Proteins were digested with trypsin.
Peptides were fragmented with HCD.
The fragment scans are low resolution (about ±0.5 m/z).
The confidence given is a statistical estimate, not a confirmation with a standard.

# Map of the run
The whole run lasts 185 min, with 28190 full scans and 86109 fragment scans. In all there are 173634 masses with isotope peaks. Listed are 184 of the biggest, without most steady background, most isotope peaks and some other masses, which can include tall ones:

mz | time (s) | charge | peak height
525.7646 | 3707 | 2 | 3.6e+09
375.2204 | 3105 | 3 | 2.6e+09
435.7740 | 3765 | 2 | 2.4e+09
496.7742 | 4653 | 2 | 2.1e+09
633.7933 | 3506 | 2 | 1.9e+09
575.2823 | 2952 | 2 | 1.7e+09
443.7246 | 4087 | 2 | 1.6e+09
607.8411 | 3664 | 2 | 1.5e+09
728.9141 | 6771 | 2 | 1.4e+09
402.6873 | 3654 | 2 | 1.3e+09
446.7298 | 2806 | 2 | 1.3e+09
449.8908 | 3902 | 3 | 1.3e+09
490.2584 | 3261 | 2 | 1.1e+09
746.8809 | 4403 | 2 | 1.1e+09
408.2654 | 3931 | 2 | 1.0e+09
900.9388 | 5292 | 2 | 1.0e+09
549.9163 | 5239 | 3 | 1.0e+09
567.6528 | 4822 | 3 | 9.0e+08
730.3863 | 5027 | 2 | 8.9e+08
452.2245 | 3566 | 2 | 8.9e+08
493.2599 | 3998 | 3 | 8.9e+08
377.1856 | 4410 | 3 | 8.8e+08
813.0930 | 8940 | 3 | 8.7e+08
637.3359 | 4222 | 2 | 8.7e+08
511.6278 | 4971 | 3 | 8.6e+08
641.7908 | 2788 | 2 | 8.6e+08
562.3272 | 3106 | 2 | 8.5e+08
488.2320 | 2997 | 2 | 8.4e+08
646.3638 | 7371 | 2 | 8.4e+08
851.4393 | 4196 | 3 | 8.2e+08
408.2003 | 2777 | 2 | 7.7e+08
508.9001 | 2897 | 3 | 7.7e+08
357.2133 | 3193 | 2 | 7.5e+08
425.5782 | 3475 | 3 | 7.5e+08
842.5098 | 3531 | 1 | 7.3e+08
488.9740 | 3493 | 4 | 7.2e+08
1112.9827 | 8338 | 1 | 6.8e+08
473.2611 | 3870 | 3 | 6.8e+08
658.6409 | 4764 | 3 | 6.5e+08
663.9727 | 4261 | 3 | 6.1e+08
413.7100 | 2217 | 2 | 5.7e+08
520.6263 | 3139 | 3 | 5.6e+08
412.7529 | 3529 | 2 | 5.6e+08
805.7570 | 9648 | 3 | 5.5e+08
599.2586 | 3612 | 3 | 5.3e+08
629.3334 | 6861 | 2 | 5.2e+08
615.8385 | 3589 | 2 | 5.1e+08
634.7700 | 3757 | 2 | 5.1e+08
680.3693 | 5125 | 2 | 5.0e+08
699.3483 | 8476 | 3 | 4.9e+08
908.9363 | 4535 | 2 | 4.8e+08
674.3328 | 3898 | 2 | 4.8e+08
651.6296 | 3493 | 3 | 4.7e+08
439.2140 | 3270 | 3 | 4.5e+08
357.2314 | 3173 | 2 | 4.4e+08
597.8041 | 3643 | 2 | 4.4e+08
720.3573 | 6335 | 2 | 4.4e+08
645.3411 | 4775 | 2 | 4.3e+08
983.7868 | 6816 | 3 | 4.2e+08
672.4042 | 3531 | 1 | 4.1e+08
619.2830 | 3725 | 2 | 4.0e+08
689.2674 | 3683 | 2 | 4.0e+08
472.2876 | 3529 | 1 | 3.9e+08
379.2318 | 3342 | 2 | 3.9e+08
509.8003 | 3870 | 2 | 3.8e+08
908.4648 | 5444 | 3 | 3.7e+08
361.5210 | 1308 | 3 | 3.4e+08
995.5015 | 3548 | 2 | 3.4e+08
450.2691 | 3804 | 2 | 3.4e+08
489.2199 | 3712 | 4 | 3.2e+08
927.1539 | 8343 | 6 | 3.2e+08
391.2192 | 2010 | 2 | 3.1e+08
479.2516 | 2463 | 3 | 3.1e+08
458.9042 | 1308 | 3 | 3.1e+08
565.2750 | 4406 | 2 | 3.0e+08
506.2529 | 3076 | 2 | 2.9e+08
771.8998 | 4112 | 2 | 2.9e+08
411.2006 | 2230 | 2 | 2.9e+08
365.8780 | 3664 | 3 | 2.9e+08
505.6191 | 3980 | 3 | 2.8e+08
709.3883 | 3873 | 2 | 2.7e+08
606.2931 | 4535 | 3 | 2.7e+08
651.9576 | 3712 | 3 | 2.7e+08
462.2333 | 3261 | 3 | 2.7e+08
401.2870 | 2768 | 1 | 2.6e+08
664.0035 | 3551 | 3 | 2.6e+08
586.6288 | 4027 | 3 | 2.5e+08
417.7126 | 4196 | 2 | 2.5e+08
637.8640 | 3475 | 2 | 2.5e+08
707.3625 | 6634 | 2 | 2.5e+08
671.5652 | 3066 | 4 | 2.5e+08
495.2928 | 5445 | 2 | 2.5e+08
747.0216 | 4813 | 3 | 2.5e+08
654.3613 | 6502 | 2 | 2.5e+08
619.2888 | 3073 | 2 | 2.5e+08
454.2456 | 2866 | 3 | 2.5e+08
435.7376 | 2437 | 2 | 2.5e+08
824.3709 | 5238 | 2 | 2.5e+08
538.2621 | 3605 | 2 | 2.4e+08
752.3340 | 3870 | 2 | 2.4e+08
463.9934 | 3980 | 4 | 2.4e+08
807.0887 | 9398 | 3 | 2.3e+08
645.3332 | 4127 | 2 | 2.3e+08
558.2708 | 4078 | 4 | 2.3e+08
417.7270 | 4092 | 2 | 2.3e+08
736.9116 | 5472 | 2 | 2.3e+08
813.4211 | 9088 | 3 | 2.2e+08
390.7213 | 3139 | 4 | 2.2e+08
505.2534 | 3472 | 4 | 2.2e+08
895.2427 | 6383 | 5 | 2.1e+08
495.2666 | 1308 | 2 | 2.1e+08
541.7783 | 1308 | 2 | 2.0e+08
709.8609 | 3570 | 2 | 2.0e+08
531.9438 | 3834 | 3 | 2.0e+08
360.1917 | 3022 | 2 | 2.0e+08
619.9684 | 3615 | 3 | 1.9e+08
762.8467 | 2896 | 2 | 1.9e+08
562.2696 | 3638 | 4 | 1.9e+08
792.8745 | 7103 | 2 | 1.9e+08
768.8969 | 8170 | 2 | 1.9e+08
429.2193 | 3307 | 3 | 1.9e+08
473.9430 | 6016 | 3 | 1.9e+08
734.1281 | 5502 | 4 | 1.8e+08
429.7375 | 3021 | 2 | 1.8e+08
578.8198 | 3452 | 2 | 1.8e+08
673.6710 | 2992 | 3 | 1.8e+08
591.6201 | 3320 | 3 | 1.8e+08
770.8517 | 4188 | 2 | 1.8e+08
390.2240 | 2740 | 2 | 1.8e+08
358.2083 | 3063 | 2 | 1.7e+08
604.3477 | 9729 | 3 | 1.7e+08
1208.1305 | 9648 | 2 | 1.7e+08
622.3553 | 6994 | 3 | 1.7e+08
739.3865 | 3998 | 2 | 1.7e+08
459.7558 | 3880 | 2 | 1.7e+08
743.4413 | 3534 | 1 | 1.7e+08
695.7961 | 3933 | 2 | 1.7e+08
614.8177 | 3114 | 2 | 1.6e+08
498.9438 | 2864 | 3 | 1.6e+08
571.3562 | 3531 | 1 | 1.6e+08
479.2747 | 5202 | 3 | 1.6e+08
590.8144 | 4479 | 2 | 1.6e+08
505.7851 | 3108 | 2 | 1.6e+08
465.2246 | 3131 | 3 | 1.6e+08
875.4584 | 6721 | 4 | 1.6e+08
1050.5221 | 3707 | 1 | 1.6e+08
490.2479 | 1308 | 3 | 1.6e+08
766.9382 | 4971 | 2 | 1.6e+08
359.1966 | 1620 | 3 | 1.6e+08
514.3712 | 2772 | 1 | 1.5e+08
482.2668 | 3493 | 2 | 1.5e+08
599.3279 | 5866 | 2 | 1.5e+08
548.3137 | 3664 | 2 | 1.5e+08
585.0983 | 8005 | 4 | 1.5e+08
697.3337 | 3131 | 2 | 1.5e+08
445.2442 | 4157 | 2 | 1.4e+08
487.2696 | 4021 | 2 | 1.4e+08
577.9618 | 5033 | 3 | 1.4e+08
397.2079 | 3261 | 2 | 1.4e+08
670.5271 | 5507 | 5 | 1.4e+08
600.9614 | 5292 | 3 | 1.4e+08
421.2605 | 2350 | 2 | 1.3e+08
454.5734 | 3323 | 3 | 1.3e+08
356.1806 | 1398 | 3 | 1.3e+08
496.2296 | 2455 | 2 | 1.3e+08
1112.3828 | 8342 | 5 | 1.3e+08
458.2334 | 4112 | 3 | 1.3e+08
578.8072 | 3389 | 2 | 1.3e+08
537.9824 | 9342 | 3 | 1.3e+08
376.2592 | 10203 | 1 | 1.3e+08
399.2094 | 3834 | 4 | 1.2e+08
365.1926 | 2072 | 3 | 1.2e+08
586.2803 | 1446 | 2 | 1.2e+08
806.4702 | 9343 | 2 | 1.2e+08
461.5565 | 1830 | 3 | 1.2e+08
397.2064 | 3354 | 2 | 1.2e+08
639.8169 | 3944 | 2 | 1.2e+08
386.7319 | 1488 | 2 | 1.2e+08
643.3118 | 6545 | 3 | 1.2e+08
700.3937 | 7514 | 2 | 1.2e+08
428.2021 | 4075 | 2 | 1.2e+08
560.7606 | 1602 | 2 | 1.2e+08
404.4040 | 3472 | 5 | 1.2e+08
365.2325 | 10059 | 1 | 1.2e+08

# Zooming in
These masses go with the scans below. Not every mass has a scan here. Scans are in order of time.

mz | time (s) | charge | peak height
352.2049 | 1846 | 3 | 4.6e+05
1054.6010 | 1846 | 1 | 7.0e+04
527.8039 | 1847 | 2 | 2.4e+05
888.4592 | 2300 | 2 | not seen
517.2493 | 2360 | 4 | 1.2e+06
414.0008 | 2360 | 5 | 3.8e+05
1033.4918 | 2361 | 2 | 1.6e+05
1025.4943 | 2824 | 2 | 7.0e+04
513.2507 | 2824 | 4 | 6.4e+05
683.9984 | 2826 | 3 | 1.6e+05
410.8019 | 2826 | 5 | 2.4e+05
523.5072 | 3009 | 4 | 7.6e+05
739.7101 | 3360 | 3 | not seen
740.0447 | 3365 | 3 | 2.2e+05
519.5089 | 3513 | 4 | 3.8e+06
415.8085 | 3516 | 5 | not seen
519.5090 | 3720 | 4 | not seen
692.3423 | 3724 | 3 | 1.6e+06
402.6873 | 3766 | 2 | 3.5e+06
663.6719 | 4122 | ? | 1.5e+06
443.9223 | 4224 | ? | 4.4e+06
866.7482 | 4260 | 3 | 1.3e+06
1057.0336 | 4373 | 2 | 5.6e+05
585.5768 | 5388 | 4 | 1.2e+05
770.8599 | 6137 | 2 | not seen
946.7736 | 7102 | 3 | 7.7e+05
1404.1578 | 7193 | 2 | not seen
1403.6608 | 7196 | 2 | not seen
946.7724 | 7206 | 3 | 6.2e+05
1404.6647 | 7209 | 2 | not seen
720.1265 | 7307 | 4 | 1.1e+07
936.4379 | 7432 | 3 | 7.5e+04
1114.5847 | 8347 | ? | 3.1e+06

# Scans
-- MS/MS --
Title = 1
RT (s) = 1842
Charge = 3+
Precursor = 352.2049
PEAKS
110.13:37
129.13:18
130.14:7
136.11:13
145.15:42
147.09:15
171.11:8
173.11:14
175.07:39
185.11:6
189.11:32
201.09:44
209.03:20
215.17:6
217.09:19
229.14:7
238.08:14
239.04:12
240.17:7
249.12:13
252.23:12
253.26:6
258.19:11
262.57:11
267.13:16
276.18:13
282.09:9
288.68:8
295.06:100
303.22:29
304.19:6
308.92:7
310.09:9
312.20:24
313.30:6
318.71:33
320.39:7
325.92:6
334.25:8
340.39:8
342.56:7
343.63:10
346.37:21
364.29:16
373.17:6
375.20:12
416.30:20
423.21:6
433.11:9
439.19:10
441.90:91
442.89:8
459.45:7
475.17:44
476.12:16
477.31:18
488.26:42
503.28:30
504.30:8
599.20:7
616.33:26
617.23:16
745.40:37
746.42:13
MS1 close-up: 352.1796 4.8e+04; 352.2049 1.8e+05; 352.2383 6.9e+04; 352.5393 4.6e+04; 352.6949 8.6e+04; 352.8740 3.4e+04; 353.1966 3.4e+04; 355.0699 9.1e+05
Ion assignments: imm(H) 110.13 | a_2 145.15 | b_2 173.11 | y_1 175.07 | y_4++ 252.23 | a_3 282.09 | y_7+++ 295.06 | y_2 303.22 | y_5++ 308.92 | b_3 310.09 | y_8+++ 318.71 | b_6++ 320.39 | prec-H2O+++ 346.37 | y_6++ 373.17 | y_3 416.30 | b_4 439.19 | y_7++ 441.90 | y_8++ 477.31 | y_4 503.28 | y_4 13C 504.30 | y_5 616.33 | y_6 745.40 | y_6 13C 746.42
Peptide matches:
- TAHEISLKR | 99%

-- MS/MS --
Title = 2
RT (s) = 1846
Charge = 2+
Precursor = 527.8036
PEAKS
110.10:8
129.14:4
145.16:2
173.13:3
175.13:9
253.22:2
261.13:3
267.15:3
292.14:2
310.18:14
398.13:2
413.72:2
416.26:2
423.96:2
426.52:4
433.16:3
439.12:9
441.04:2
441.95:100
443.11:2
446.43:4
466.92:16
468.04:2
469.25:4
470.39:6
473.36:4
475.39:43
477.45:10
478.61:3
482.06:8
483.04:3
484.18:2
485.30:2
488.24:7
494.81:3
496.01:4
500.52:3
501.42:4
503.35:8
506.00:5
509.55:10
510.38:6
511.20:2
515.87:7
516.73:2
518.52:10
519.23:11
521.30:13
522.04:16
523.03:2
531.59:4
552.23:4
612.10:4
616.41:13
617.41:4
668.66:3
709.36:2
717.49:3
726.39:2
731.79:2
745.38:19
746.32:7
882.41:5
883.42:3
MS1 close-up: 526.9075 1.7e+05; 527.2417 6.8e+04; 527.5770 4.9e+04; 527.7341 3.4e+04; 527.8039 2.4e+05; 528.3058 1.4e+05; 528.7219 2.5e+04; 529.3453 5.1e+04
Same neutral mass as scan 1, at another charge and at about the same time. Recurring here: scan 1's b_4, y_1, y_3, y_4, y_5, y_6, y_7++ and y_8++.
Ion assignments: imm(H) 110.10 | a_2 145.16 | b_2 173.13 | y_1 175.13 | b_3-H2O 292.14 | b_3 310.18 | y_3 416.26 | b_4 439.12 | y_7++ 441.95 | y_8++ 477.45 | y_4-H2O 485.30 | y_4 503.35 | b_5 552.23 | y_5 616.41 | y_5 13C 617.41 | y_6 745.38 | y_6 13C 746.32
Peptide matches:
- TAHEISLKR | 99%

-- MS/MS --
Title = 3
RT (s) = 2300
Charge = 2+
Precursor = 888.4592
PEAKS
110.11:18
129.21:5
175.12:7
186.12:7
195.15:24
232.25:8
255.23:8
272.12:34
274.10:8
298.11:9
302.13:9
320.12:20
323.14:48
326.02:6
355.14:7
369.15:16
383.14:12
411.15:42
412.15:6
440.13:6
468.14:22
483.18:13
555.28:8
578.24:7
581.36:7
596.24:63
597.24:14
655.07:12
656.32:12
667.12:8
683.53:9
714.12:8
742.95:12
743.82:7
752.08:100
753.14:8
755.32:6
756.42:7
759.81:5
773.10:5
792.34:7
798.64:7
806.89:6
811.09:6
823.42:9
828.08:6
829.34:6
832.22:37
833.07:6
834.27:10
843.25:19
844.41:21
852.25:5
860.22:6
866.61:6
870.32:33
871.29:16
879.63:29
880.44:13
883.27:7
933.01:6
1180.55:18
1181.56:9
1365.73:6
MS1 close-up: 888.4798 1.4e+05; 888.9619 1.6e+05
Ion assignments: imm(H) 110.11 | y_1 175.12 | y_2 232.25 | b_2 274.10 | y_3 369.15 | a_3 383.14 | b_3 411.15 | b_3 13C 412.15 | a_4 440.13 | b_4 468.14 | y_4 555.28 | b_5-H2O 578.24 | b_5 596.24 | b_5 13C 597.24 | y_11++ 655.07 | y_5 656.32 | y_12++ 683.53 | y_13-H2O++ 742.95 | y_13++ 752.08 | y_6 755.32 | b_7 792.34 | y_14++ 832.22 | prec-H2O++ 879.63 | y_7 883.27 | y_10 1180.55 | y_10 13C 1181.56 | y_12 1365.73
Peptide matches:
- IC(+57.02)HGKPVTQVTWHGR | 99%

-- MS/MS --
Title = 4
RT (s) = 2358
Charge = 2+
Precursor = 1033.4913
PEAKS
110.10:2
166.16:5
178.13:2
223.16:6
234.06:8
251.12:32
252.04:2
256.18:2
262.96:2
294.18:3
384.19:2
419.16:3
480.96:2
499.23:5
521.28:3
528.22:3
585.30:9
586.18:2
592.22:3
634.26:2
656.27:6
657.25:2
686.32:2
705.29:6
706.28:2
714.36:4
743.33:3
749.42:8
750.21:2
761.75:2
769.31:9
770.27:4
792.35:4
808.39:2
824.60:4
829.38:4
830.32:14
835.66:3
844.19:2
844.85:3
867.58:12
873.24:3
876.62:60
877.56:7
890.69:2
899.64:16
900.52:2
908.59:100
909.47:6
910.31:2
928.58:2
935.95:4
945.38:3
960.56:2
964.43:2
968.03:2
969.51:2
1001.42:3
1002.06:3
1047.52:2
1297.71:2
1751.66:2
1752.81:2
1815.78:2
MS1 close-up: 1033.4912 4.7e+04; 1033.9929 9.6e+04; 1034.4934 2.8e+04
Ion assignments: imm(H) 110.10 | a_2 223.16 | b_2-NH3 234.06 | b_2 251.12 | y_2 294.18 | b_4 419.16 | y_4 528.22 | y_5 585.30 | y_5 13C 586.18 | b_7 634.26 | y_6 656.27 | y_6 13C 657.25 | y_13-H2O++ 743.33 | b_8 749.42 | y_7 769.31 | y_7 13C 770.27 | a_9 808.39 | y_15++ 824.60 | y_17-H2O++ 899.64 | y_17++ 908.59 | b_10 964.43 | b_12 1297.71
Peptide matches:
- LHPASGADSKDW(+31.99)LAGPHM(+15.99)K | 90%

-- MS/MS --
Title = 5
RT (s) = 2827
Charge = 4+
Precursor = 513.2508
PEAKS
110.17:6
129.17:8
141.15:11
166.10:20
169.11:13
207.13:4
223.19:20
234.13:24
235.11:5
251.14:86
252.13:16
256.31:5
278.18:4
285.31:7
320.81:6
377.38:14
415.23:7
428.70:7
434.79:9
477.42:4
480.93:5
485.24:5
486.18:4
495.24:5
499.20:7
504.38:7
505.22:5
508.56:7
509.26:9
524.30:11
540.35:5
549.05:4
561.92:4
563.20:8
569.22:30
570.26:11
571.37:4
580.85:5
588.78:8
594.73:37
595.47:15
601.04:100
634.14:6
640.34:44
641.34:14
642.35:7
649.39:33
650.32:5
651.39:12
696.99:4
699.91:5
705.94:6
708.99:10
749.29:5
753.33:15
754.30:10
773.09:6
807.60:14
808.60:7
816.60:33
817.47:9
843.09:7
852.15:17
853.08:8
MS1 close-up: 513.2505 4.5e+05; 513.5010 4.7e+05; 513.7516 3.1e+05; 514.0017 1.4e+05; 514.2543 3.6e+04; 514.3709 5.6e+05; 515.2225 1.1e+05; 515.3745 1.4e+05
Compared with scan 4, the neutral mass is about 15.99 Da lighter. The peaks in common include that scan's b_2 and b_8. Moved by the same mass, divided by the ion's charge: scan 4's y_2 to 278.18, y_5 to 569.22, y_6 to 640.34, y_7 to 753.33, y_15++ to 816.60.
Ion assignments: imm(H) 110.17 | a_2 223.19 | b_2 251.14 | y_2 278.18 | y_7++ 377.38 | y_3 415.23 | y_11+++ 434.79 | y_4-NH3 495.24 | b_6 563.20 | y_5 569.22 | y_5 13C 570.26 | y_17+++ 601.04 | y_6 640.34 | y_6 13C 641.34 | b_12++ 649.39 | y_11++ 651.39 | b_13++ 705.94 | y_12++ 708.99 | b_8 749.29 | y_7 753.33 | y_7 13C 754.30 | y_14++ 773.09 | y_15++ 816.60 | y_16++ 852.15
Peptide matches:
- LHPASGADSKDW(+31.99)LAGPHMK | 90%

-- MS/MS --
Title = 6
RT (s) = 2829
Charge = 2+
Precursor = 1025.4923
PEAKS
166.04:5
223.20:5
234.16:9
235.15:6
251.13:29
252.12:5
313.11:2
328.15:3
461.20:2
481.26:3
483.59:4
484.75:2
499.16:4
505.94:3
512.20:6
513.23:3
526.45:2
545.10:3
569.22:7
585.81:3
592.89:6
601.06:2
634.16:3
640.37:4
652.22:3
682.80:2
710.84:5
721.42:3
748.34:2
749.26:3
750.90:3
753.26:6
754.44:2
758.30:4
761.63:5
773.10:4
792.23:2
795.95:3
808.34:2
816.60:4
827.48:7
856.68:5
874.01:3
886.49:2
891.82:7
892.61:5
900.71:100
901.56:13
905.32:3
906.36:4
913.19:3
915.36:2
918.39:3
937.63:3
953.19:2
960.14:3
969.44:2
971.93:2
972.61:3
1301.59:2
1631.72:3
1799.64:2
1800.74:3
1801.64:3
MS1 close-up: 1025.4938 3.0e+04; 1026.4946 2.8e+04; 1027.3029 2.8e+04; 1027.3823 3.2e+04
Same neutral mass as scan 5, in a different charge state and at about the same time. Recurring here: that scan's b_2, b_8, y_5, y_6 and y_7.
Ion assignments: a_2 223.20 | b_2-NH3 234.16 | b_2 251.13 | y_4 512.20 | y_5 569.22 | b_7 634.16 | y_6 640.37 | a_8 721.42 | b_8 749.26 | y_7 753.26 | y_7 13C 754.44 | a_9 808.34 | y_17++ 900.71 | y_11 1301.59 | y_15 1631.72
Peptide matches:
- LHPASGADSKDW(+31.99)LAGPHMK | 85%

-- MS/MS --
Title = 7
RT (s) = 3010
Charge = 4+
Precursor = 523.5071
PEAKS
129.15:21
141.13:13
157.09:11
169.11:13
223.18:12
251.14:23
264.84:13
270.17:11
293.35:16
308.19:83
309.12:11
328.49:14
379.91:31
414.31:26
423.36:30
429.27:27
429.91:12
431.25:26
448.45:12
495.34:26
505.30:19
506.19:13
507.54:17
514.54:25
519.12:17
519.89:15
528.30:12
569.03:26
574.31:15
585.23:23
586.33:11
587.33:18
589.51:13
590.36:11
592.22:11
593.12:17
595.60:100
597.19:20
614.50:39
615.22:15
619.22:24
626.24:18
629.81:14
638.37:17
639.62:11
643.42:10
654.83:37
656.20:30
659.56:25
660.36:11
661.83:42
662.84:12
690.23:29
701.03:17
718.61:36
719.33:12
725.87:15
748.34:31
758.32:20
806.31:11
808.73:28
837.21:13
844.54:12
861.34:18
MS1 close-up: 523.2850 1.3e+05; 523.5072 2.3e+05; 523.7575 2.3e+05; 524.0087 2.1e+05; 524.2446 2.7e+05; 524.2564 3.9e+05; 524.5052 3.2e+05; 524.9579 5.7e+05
Ion assignments: no assignments
Peptide matches: no confident match

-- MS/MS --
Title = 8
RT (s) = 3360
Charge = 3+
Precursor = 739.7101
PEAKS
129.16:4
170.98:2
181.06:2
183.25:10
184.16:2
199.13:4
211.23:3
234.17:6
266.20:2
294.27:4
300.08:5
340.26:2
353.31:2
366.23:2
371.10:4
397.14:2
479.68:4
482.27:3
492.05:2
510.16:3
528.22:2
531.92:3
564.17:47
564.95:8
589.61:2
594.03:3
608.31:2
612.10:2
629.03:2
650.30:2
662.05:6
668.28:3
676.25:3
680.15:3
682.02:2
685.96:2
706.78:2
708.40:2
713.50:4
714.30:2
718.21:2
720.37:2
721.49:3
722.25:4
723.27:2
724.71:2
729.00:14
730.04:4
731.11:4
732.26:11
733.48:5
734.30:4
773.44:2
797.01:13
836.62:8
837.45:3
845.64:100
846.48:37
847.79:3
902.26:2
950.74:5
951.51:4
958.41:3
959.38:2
Ion assignments: y_2 234.17 | b_3-H2O 300.08 | b_5-H2O 510.16 | y_6 564.17 | b_7 722.25 | b_7 13C 723.27 | y_8 732.26 | y_16++ 797.01 | y_17++ 845.64
Peptide matches:
- ESTPIPPAAENKLHPASGADSK | 90%

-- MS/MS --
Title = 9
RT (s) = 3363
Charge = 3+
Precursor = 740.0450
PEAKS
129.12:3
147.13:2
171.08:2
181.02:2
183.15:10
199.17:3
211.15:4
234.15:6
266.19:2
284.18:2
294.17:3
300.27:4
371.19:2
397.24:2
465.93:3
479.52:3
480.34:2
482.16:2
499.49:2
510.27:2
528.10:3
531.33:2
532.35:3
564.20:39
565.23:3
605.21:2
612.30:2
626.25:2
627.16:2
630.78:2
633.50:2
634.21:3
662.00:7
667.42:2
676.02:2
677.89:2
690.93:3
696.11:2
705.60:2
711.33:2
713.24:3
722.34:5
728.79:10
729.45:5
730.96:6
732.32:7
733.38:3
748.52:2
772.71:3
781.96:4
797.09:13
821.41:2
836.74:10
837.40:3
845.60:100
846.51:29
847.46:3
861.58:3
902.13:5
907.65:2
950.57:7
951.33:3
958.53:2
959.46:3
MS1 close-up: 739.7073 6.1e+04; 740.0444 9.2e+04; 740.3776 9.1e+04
Ion assignments: y_1-H2O 129.12 | y_2 234.15 | b_5 528.10 | y_6 564.20 | y_6 13C 565.23 | b_7 722.34 | y_8 732.32 | y_8 13C 733.38 | y_15++ 748.52 | y_16++ 797.09 | y_17-H2O++ or y_17-NH3++ 836.74 | y_17++ 845.60 | y_18++ 902.13 | y_19++ 950.57
Peptide matches:
- ESTPIPPAAENKLHPASGADSK as its M+1 isotope | 90%

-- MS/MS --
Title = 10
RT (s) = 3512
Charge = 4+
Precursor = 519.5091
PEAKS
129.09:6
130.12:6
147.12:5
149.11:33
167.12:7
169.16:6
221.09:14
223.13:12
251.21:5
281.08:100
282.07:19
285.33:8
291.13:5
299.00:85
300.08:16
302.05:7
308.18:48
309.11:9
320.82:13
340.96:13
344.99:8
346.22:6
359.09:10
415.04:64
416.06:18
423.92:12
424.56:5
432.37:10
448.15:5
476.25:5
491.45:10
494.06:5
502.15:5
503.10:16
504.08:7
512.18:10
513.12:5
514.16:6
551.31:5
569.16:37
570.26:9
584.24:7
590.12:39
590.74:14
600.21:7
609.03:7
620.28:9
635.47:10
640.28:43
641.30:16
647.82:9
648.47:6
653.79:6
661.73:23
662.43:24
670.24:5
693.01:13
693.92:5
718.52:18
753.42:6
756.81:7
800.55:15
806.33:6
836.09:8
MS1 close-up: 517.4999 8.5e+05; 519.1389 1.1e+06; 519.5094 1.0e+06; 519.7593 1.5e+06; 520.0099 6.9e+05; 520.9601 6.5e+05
Ion assignments: y_1-H2O 129.09 | y_1 147.12 | b_2 308.18 | y_6++ 320.82 | y_3 415.04 | y_3 13C 416.06 | y_11+++ 423.92 | b_4 476.25 | y_4 512.18 | y_5-H2O 551.31 | y_5 569.16 | y_5 13C 570.26 | y_17+++ 590.12 | b_6 620.28 | y_11++ 635.47 | y_6 640.28 | y_6 13C 641.30 | b_12++ 661.73 | y_12++ 693.01 | b_13++ 718.52 | y_7 753.42 | y_14++ 756.81 | y_15++ 800.55 | b_8 806.33 | y_16++ 836.09
Peptide matches:
- LH(+57.02)PASGADSKDWLAGPHMK | 45%
- (+57.02)-LHPASGADSKDWLAGPHMK | 25%
The fragments leave the site open.

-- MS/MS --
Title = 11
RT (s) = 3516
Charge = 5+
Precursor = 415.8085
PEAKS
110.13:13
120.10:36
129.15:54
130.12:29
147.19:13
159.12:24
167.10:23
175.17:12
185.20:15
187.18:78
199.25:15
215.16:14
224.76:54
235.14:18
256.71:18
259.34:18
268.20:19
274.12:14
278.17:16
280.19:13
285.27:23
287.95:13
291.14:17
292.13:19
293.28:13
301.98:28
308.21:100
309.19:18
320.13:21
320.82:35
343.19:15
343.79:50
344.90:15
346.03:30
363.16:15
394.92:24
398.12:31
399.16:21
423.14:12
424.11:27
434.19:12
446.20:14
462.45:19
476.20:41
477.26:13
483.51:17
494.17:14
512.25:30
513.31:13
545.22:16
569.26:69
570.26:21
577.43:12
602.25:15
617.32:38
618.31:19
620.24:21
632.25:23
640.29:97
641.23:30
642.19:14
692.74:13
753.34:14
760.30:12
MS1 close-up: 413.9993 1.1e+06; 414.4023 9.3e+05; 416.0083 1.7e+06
Against scan 5, the neutral mass is about 25.03 Da heavier. Shared peaks include scan 5's y_2, y_5, y_6 and y_7.
Ion assignments: imm(H) 110.13 | y_1-H2O 129.15 | y_1 147.19 | imm(W) 159.12 | y_2 278.17 | a_2 280.19 | y_5++ 285.27 | b_2 308.21 | y_6++ 320.82 | y_3-NH3 398.12 | b_4 476.20 | b_4 13C 477.26 | y_4 512.25 | y_4 13C 513.31 | b_5-H2O 545.22 | y_5 569.26 | y_5 13C 570.26 | b_6-H2O 602.25 | b_6 620.24 | y_6 640.29 | y_6 13C 641.23 | y_12++ 692.74 | y_7 753.34
Peptide matches:
- (+57.02)-LHPASGADSKDWLAGPHMK | 50%
- LH(+57.02)PASGADSKDWLAGPHMK | 20%
The fragments leave the site open.

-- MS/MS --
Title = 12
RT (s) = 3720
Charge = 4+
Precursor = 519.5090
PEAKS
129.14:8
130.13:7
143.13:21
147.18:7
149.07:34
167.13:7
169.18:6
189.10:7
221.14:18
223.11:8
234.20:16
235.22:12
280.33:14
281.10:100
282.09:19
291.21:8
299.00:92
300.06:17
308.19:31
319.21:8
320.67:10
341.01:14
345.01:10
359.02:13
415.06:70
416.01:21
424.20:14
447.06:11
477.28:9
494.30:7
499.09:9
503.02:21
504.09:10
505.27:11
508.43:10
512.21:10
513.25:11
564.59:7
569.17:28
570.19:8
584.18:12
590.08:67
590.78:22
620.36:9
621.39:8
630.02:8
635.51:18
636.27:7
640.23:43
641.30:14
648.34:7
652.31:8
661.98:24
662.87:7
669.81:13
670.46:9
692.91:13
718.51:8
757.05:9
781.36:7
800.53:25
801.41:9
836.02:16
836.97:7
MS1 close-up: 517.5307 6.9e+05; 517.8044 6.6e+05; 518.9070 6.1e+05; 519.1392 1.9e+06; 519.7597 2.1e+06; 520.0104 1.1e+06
Ion assignments: y_1 147.18 | b_2 308.19 | y_6++ 320.67 | y_3 415.06 | y_3 13C 416.01 | b_9++ 447.06 | y_4-H2O 494.30 | y_4 512.21 | y_5 569.17 | y_5 13C 570.19 | y_17+++ 590.08 | b_6 620.36 | y_11++ 635.51 | y_6 640.23 | y_6 13C 641.30 | b_12++ 661.98 | y_12++ 692.91 | b_13++ 718.51 | y_14++ 757.05 | y_15++ 800.53 | y_16++ 836.02
Peptide matches:
- LH(+57.02)PASGADSKDWLAGPHMK | 40%
- (+57.02)-LHPASGADSKDWLAGPHMK | 30%
The fragments leave the site open.

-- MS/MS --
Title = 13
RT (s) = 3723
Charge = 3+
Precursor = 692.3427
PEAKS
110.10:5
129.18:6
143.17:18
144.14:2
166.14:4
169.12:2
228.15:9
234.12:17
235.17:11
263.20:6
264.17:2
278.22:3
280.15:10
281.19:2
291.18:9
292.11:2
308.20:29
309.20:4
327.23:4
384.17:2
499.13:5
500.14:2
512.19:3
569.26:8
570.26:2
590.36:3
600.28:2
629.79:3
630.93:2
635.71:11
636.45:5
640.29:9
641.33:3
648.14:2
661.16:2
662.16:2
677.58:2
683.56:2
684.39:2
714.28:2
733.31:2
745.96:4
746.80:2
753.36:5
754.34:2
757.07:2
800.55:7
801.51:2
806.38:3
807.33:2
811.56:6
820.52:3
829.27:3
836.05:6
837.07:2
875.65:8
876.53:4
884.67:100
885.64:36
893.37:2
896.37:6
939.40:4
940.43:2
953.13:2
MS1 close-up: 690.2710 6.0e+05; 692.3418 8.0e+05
Ion assignments: imm(H) 110.10 | y_2 278.22 | a_2 280.15 | b_2 308.20 | y_4 512.19 | y_5 569.26 | y_5 13C 570.26 | y_11++ 635.71 | y_6 640.29 | y_6 13C 641.33 | y_7 753.36 | y_7 13C 754.34 | y_15++ 800.55 | b_8 806.38 | b_8 13C 807.33 | y_16++ 836.05 | y_17-H2O++ 875.65 | y_17++ 884.67 | b_9 893.37 | y_8 939.40 | y_8 13C 940.43
Peptide matches:
- LH(+57.02)PASGADSKDWLAGPHMK | 45%
- (+57.02)-LHPASGADSKDWLAGPHMK | 40%
The fragments leave the site open.

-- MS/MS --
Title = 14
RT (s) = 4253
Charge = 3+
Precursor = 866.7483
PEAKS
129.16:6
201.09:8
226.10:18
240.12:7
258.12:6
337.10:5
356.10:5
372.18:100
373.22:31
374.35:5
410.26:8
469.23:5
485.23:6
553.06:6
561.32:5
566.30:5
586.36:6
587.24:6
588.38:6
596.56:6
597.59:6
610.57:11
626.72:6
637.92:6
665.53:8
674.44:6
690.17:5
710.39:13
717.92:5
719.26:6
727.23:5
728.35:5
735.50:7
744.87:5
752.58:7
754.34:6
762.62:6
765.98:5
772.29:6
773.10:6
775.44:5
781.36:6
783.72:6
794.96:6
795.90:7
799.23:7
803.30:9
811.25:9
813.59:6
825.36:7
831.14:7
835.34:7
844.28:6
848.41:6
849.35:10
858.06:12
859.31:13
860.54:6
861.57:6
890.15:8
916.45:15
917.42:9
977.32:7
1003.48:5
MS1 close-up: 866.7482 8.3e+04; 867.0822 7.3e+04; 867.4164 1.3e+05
Ion assignments: b_2 201.09 | b_4-H2O 337.10 | y_3 372.18 | y_3 13C 373.22 | b_5 469.23 | y_4 485.23 | y_5 586.36 | b_16-H2O++ 710.39 | b_16++ 719.26 | b_8 727.23 | y_7 772.29 | y_18++ 811.25 | y_8 859.31 | y_9 916.45 | y_9 13C 917.42 | b_10 977.32 | y_10 1003.48
Peptide matches:
- LSPGNSGNYSSGASSASASGSSVTIPQK | 90%

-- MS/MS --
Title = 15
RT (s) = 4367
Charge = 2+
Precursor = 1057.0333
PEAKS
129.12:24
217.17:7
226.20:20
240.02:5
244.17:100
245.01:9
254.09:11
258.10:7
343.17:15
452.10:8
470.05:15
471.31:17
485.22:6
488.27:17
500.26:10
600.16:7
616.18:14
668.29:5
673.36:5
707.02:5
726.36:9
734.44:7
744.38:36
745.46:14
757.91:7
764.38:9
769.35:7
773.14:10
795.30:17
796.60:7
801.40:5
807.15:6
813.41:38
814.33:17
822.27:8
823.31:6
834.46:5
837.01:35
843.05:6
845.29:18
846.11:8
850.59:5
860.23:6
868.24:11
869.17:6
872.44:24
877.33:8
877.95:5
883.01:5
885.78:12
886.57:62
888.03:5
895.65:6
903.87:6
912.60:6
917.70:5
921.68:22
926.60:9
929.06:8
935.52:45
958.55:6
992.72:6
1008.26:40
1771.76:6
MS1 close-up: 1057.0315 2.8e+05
Ion assignments: y_1-H2O 129.12 | y_2-H2O 226.20 | y_2 or a_3 244.17 | b_3-H2O 254.09 | y_3 343.17 | b_5-H2O 470.05 | y_5 471.31 | b_5 488.27 | y_6 600.16 | b_6 616.18 | b_7-H2O 726.36 | b_7 744.38 | b_7 13C 745.46 | y_15-H3PO4++ 764.38 | b_15-H3PO4++ 773.14 | b_16-H3PO4++ 801.40 | b_8-H3PO4 or y_15++ 813.41 | b_17-H3PO4++ 837.01 | y_9 845.29 | y_9 13C 846.11 | b_16++ 850.59 | y_17-H3PO4++ 872.44 | y_16++ 877.95 | b_17++ 885.78 | b_18-H3PO4++ 886.57 | y_17-H2O++ 912.60 | y_17++ 921.68 | b_18-H2O++ 926.60 | y_18-H3PO4++ 929.06 | y_10 958.55 | prec-H3PO4++ 1008.26 | b_18-H3PO4 1771.76
Peptide matches:
- ASLSEKKS(+79.97)PFLSSAEGAVPK | 80%

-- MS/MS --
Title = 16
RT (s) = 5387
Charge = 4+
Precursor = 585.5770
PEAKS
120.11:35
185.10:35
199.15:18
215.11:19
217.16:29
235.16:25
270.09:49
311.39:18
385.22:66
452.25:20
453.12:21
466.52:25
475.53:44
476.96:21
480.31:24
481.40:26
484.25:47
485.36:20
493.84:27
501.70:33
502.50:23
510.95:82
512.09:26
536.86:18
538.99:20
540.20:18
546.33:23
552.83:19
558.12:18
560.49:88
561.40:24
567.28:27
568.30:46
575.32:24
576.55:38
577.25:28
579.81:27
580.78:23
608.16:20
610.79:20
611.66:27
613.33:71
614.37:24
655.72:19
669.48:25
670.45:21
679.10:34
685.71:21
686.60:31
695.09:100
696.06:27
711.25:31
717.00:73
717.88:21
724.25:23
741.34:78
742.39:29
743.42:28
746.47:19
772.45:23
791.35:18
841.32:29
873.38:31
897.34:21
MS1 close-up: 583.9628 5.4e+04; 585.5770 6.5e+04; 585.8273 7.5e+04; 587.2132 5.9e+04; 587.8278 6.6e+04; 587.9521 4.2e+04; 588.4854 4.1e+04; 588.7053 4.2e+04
Ion assignments: b_2 270.09 | b_5++ 311.39 | y_3 385.22 | y_4 484.25 | y_4 13C 485.36 | b_9++ 510.95 | b_10++ 560.49 | b_16+++ 576.55 | y_11++ 610.79 | y_5 613.33 | y_5 13C 614.37 | b_13++ 695.09 | y_6 741.34 | y_6 13C 742.39 | y_14++ 746.47
Peptide matches:
- LRHDVVQTAVPDGPLQEVPLR | 99%

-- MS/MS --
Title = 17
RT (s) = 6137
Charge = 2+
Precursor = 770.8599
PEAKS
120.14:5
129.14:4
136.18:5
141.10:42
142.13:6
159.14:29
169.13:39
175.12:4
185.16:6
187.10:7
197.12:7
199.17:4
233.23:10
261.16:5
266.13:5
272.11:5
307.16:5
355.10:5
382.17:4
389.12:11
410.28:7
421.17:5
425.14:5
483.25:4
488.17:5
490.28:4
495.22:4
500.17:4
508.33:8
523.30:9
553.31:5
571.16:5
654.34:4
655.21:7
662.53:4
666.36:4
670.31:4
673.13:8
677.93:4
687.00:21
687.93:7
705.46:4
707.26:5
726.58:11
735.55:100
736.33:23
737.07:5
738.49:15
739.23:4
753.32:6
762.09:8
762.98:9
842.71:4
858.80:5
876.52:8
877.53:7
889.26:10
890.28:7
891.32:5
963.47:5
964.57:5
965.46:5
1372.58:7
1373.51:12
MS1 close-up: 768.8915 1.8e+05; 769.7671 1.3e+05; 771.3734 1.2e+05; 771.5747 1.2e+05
Ion assignments: imm(F) 120.14 | y_1-H2O 129.14 | a_2 141.10 | b_2 169.13 | b_3 266.13 | y_2 307.16 | a_5 382.17 | b_5 410.28 | y_3 421.17 | y_4-H2O 490.28 | a_6 495.22 | y_4 508.33 | b_6 523.30 | y_5 655.21 | y_12++ 687.00 | y_13-H2O++ 726.58 | y_13++ 735.55 | b_8 739.23 | prec-H2O++ 762.09 | y_7 889.26 | y_7 13C 890.28 | y_12 1372.58
Peptide matches:
- APPSGLESFFSNC(+57.02)K | 99%

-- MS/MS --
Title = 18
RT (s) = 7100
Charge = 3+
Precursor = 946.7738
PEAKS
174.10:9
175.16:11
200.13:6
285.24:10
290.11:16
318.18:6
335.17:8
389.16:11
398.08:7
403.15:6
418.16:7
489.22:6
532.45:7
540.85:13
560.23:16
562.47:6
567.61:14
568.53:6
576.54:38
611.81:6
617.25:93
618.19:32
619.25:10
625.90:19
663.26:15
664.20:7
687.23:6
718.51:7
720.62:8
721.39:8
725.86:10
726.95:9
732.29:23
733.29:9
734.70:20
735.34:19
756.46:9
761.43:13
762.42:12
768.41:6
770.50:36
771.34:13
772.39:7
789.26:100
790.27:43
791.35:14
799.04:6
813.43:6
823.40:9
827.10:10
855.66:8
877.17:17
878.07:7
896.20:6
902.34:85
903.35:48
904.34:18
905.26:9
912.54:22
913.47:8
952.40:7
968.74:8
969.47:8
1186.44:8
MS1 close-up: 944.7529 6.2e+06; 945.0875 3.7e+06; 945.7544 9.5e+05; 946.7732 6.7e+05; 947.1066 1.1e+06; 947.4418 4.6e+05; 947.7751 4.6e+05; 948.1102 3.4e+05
Ion assignments: y_1 175.16 | y_2-NH3 318.18 | y_2 335.17 | b_9++ 540.85 | y_4 560.23 | b_10++ 576.54 | y_5 617.25 | y_5 13C 618.19 | b_11++ 625.90 | b_6 663.26 | b_6 13C 664.20 | b_12-H2O++ 725.86 | y_6 732.29 | y_6 13C 733.29 | b_12++ 734.70 | b_13-H2O++ 761.43 | b_13++ 770.50 | y_7 789.26 | y_7 13C 790.27 | b_7 823.40 | b_14++ 827.10 | y_8 902.34 | y_8 13C 903.35 | b_16++ 912.54 | b_8 952.40 | b_17++ 968.74 | y_11 1186.44
Peptide matches:
- SPHQNVC(+57.02)EQAVW(+31.99)ALGNIIGDGPQC(+57.02)R | 90%

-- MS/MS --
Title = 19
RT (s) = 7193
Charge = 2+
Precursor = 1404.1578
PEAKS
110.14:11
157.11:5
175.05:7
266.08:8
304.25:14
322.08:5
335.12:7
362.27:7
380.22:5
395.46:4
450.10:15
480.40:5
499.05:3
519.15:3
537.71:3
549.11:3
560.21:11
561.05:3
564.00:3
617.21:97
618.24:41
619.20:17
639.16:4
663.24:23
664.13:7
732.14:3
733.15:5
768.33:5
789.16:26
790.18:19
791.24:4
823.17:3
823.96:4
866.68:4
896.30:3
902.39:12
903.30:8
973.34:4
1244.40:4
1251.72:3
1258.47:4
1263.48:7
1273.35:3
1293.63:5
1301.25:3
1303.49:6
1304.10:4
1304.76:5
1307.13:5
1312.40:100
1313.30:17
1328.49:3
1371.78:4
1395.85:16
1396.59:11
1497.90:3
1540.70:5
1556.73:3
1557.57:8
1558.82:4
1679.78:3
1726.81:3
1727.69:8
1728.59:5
Ion assignments: imm(H) 110.14 | y_1 175.05 | b_3-H2O 304.25 | b_3 322.08 | y_2 335.12 | b_4 450.10 | b_6 663.24 | b_6 13C 664.13 | y_6 733.15 | y_7 790.18 | y_7 13C 791.24 | b_7 823.17 | b_16++ 896.30 | y_8 903.30 | y_23++ 1312.40 | prec-NH3++ 1395.85 | y_14-NH3 1540.70 | y_14 1557.57 | y_16 1727.69 | y_16 13C 1728.59
Peptide matches:
- SPHQNVC(+57.02)EQAVWALGNIIGDGPQ(+0.98)C(+57.02)R | 45%
- SPHQNVC(+57.02)EQAVWALGN(+0.98)IIGDGPQC(+57.02)R | 15%
- SPHQNVC(+57.02)EQ(+0.98)AVWALGNIIGDGPQC(+57.02)R | 10%
- SPHQNVC(+57.02)EQAVWALGNIIGDGPQC(+57.02)R as its M+1 isotope | 5%

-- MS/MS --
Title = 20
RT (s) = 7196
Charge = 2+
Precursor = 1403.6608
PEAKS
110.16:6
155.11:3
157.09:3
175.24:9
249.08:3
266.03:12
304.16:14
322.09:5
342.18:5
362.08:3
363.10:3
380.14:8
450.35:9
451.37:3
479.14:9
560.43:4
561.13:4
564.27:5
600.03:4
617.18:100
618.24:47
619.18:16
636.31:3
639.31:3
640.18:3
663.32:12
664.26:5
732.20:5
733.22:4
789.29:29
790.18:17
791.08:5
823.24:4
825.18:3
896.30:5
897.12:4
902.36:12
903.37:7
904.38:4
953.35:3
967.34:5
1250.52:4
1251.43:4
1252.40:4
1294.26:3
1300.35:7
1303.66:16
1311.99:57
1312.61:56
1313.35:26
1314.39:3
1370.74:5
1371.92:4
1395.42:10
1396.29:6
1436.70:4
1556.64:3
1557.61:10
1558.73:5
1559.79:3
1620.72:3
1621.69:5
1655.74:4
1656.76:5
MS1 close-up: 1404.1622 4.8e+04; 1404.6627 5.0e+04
Compared with scan 18, this peptide measures about 31.99 Da lighter. Shared peaks include scan 18's b_6, b_7, y_1, y_4, y_5, y_6, y_7 and y_8.
Ion assignments: imm(H) 110.16 | y_1 175.24 | b_3-H2O 304.16 | b_3 322.09 | b_4 450.35 | b_4 13C 451.37 | y_4 560.43 | b_5 564.27 | y_5 617.18 | y_5 13C 618.24 | b_6 663.32 | b_6 13C 664.26 | y_6 732.20 | y_7 789.29 | y_7 13C 790.18 | b_7 823.24 | y_8 902.36 | y_8 13C 903.37 | b_11 1250.52 | y_23++ 1311.99 | y_13 1370.74 | y_13 13C 1371.92 | b_12 1436.70 | y_14 1556.64 | b_14 1620.72 | y_15 1655.74
Peptide matches:
- SPHQNVC(+57.02)EQAVWALGNIIGDGPQC(+57.02)R | 99%

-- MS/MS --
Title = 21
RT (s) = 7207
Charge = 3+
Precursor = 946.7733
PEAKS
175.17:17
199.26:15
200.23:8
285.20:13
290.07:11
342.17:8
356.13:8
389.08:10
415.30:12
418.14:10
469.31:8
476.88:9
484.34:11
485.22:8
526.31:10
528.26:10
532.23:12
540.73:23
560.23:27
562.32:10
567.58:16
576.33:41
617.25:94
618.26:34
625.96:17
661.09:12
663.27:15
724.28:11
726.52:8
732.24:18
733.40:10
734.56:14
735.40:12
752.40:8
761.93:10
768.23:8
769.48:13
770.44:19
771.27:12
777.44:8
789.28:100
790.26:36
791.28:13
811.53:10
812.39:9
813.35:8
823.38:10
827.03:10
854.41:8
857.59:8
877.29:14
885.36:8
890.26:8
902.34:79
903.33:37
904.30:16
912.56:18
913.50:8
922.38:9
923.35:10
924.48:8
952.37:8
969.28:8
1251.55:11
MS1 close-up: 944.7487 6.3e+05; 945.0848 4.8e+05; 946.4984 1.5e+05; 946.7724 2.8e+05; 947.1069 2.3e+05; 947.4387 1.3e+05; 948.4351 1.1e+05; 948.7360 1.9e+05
Same precursor as scan 18, but 2 min later. Shared peaks include scan 18's b_14++, b_16++, y_1, y_4, y_5, y_6, y_7 and y_8.
Ion assignments: y_1 175.17 | b_8++ 476.88 | b_9++ 540.73 | y_4 560.23 | b_10++ 576.33 | y_5 617.25 | y_5 13C 618.26 | b_11++ 625.96 | b_6 663.27 | y_6 732.24 | y_6 13C 733.40 | b_13++ 770.44 | y_7 789.28 | y_7 13C 790.26 | b_7 823.38 | b_14++ 827.03 | y_8 902.34 | y_8 13C 903.33 | b_16++ 912.56 | b_8 952.37 | b_17++ 969.28
Peptide matches:
- SPHQNVC(+57.02)EQAVW(+31.99)ALGNIIGDGPQC(+57.02)R | 90%

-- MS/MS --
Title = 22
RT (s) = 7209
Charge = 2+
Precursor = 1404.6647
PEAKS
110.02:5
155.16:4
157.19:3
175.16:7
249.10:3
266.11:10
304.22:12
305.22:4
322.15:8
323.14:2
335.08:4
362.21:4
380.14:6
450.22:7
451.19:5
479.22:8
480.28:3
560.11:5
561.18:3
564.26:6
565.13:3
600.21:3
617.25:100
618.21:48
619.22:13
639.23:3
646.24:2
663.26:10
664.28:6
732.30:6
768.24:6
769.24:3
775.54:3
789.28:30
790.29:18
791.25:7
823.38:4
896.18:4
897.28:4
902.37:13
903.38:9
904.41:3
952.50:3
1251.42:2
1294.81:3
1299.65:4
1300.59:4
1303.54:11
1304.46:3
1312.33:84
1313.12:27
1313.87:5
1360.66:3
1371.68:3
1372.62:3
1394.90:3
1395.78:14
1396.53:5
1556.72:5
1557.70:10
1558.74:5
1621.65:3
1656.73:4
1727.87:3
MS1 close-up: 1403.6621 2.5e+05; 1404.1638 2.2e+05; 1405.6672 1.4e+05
Ion assignments: imm(H) 110.02 | y_1 175.16 | b_3-H2O 304.22 | b_3 322.15 | y_2 335.08 | b_4 450.22 | b_5 564.26 | y_5-NH3 600.21 | y_5 617.25 | y_5 13C 618.21 | b_6-NH3 646.24 | b_6 663.26 | y_6 732.30 | y_7 789.28 | y_7 13C 790.29 | b_7 823.38 | y_8 902.37 | y_8 13C 903.38 | b_8 952.50 | y_12 1299.65 | y_12 13C 1300.59 | y_14 1556.72
Peptide matches:
- SPHQNVC(+57.02)EQAVWALGNIIGDGPQC(+57.02)R as its M+2 isotope | 60%
- SPHQNVC(+57.02)EQAVWALGN(+0.98)IIGDGPQC(+57.02)R as its M+1 isotope | 30%
Deamidation and a 13C precursor both add about 1 Da.

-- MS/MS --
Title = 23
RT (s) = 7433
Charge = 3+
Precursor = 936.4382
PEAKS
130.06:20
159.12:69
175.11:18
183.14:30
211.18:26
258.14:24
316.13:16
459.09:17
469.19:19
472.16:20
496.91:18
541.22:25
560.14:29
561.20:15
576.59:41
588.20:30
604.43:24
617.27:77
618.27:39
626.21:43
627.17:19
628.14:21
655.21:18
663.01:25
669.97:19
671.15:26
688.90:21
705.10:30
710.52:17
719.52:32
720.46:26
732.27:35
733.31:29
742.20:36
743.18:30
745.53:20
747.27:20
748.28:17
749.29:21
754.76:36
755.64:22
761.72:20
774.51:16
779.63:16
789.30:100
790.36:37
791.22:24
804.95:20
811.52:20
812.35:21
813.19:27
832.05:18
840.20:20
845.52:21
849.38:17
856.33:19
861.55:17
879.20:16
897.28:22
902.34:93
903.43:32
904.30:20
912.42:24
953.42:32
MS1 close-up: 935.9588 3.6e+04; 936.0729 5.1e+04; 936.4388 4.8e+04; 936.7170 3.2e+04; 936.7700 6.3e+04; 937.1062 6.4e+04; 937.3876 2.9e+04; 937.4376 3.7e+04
Ion assignments: imm(W) 159.12 | y_1 175.11 | b_9++ 541.22 | y_4 560.14 | b_10++ 576.59 | y_5 617.27 | y_5 13C 618.27 | b_11++ 626.21 | b_12++ 719.52 | y_6 732.27 | b_13++ 754.76 | y_7 789.30 | y_7 13C 790.36 | b_14++ 811.52 | b_15++ 840.20 | y_8 902.34 | y_8 13C 903.43 | b_17++ or b_8 953.42
Peptide matches:
- SPHQN(+0.98)VC(+57.02)EQAVWALGNIIGDGPQC(+57.02)R | 45%
- SPHQNVC(+57.02)EQ(+0.98)AVWALGNIIGDGPQC(+57.02)R | 30%
- SPHQ(+0.98)NVC(+57.02)EQAVWALGNIIGDGPQC(+57.02)R | 20%
The fragments leave the site open.

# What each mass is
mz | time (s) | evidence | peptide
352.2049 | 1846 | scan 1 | TAHEISLKR
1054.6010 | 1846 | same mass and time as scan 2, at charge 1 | TAHEISLKR
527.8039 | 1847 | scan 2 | TAHEISLKR
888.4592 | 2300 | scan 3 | IC(+57.02)HGKPVTQVTWHGR
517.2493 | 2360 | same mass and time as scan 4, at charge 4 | LHPASGADSKDW(+31.99)LAGPHM(+15.99)K
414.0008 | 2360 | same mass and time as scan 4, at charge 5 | LHPASGADSKDW(+31.99)LAGPHM(+15.99)K
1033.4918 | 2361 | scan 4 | LHPASGADSKDW(+31.99)LAGPHM(+15.99)K
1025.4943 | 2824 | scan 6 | LHPASGADSKDW(+31.99)LAGPHMK
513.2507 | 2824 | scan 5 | LHPASGADSKDW(+31.99)LAGPHMK
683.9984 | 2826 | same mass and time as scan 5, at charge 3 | LHPASGADSKDW(+31.99)LAGPHMK
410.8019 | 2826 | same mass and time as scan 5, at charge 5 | LHPASGADSKDW(+31.99)LAGPHMK
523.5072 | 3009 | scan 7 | unlabelled
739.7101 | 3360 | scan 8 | ESTPIPPAAENKLHPASGADSK
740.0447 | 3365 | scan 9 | ESTPIPPAAENKLHPASGADSK as its M+1 isotope
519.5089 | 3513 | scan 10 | LH(+57.02)PASGADSKDWLAGPHMK (only a guess)
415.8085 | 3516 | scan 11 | (+57.02)-LHPASGADSKDWLAGPHMK (uncertain)
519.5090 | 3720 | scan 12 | LH(+57.02)PASGADSKDWLAGPHMK (only a guess)
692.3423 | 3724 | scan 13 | LH(+57.02)PASGADSKDWLAGPHMK (site uncertain)
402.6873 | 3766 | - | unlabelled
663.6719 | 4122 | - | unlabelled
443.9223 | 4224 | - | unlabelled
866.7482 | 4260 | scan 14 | LSPGNSGNYSSGASSASASGSSVTIPQK
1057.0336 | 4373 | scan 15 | ASLSEKKS(+79.97)PFLSSAEGAVPK (uncertain)
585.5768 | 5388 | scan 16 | LRHDVVQTAVPDGPLQEVPLR
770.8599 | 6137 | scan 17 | APPSGLESFFSNC(+57.02)K
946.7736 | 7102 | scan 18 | SPHQNVC(+57.02)EQAVW(+31.99)ALGNIIGDGPQC(+57.02)R
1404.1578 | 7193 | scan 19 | SPHQNVC(+57.02)EQAVWALGNIIGDGPQ(+0.98)C(+57.02)R (only a guess)
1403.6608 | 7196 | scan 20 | SPHQNVC(+57.02)EQAVWALGNIIGDGPQC(+57.02)R
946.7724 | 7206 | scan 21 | SPHQNVC(+57.02)EQAVW(+31.99)ALGNIIGDGPQC(+57.02)R
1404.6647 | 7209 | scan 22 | SPHQNVC(+57.02)EQAVWALGNIIGDGPQC(+57.02)R as its M+2 isotope (uncertain)
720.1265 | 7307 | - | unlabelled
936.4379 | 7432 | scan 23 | SPHQN(+0.98)VC(+57.02)EQAVWALGNIIGDGPQC(+57.02)R (site uncertain)
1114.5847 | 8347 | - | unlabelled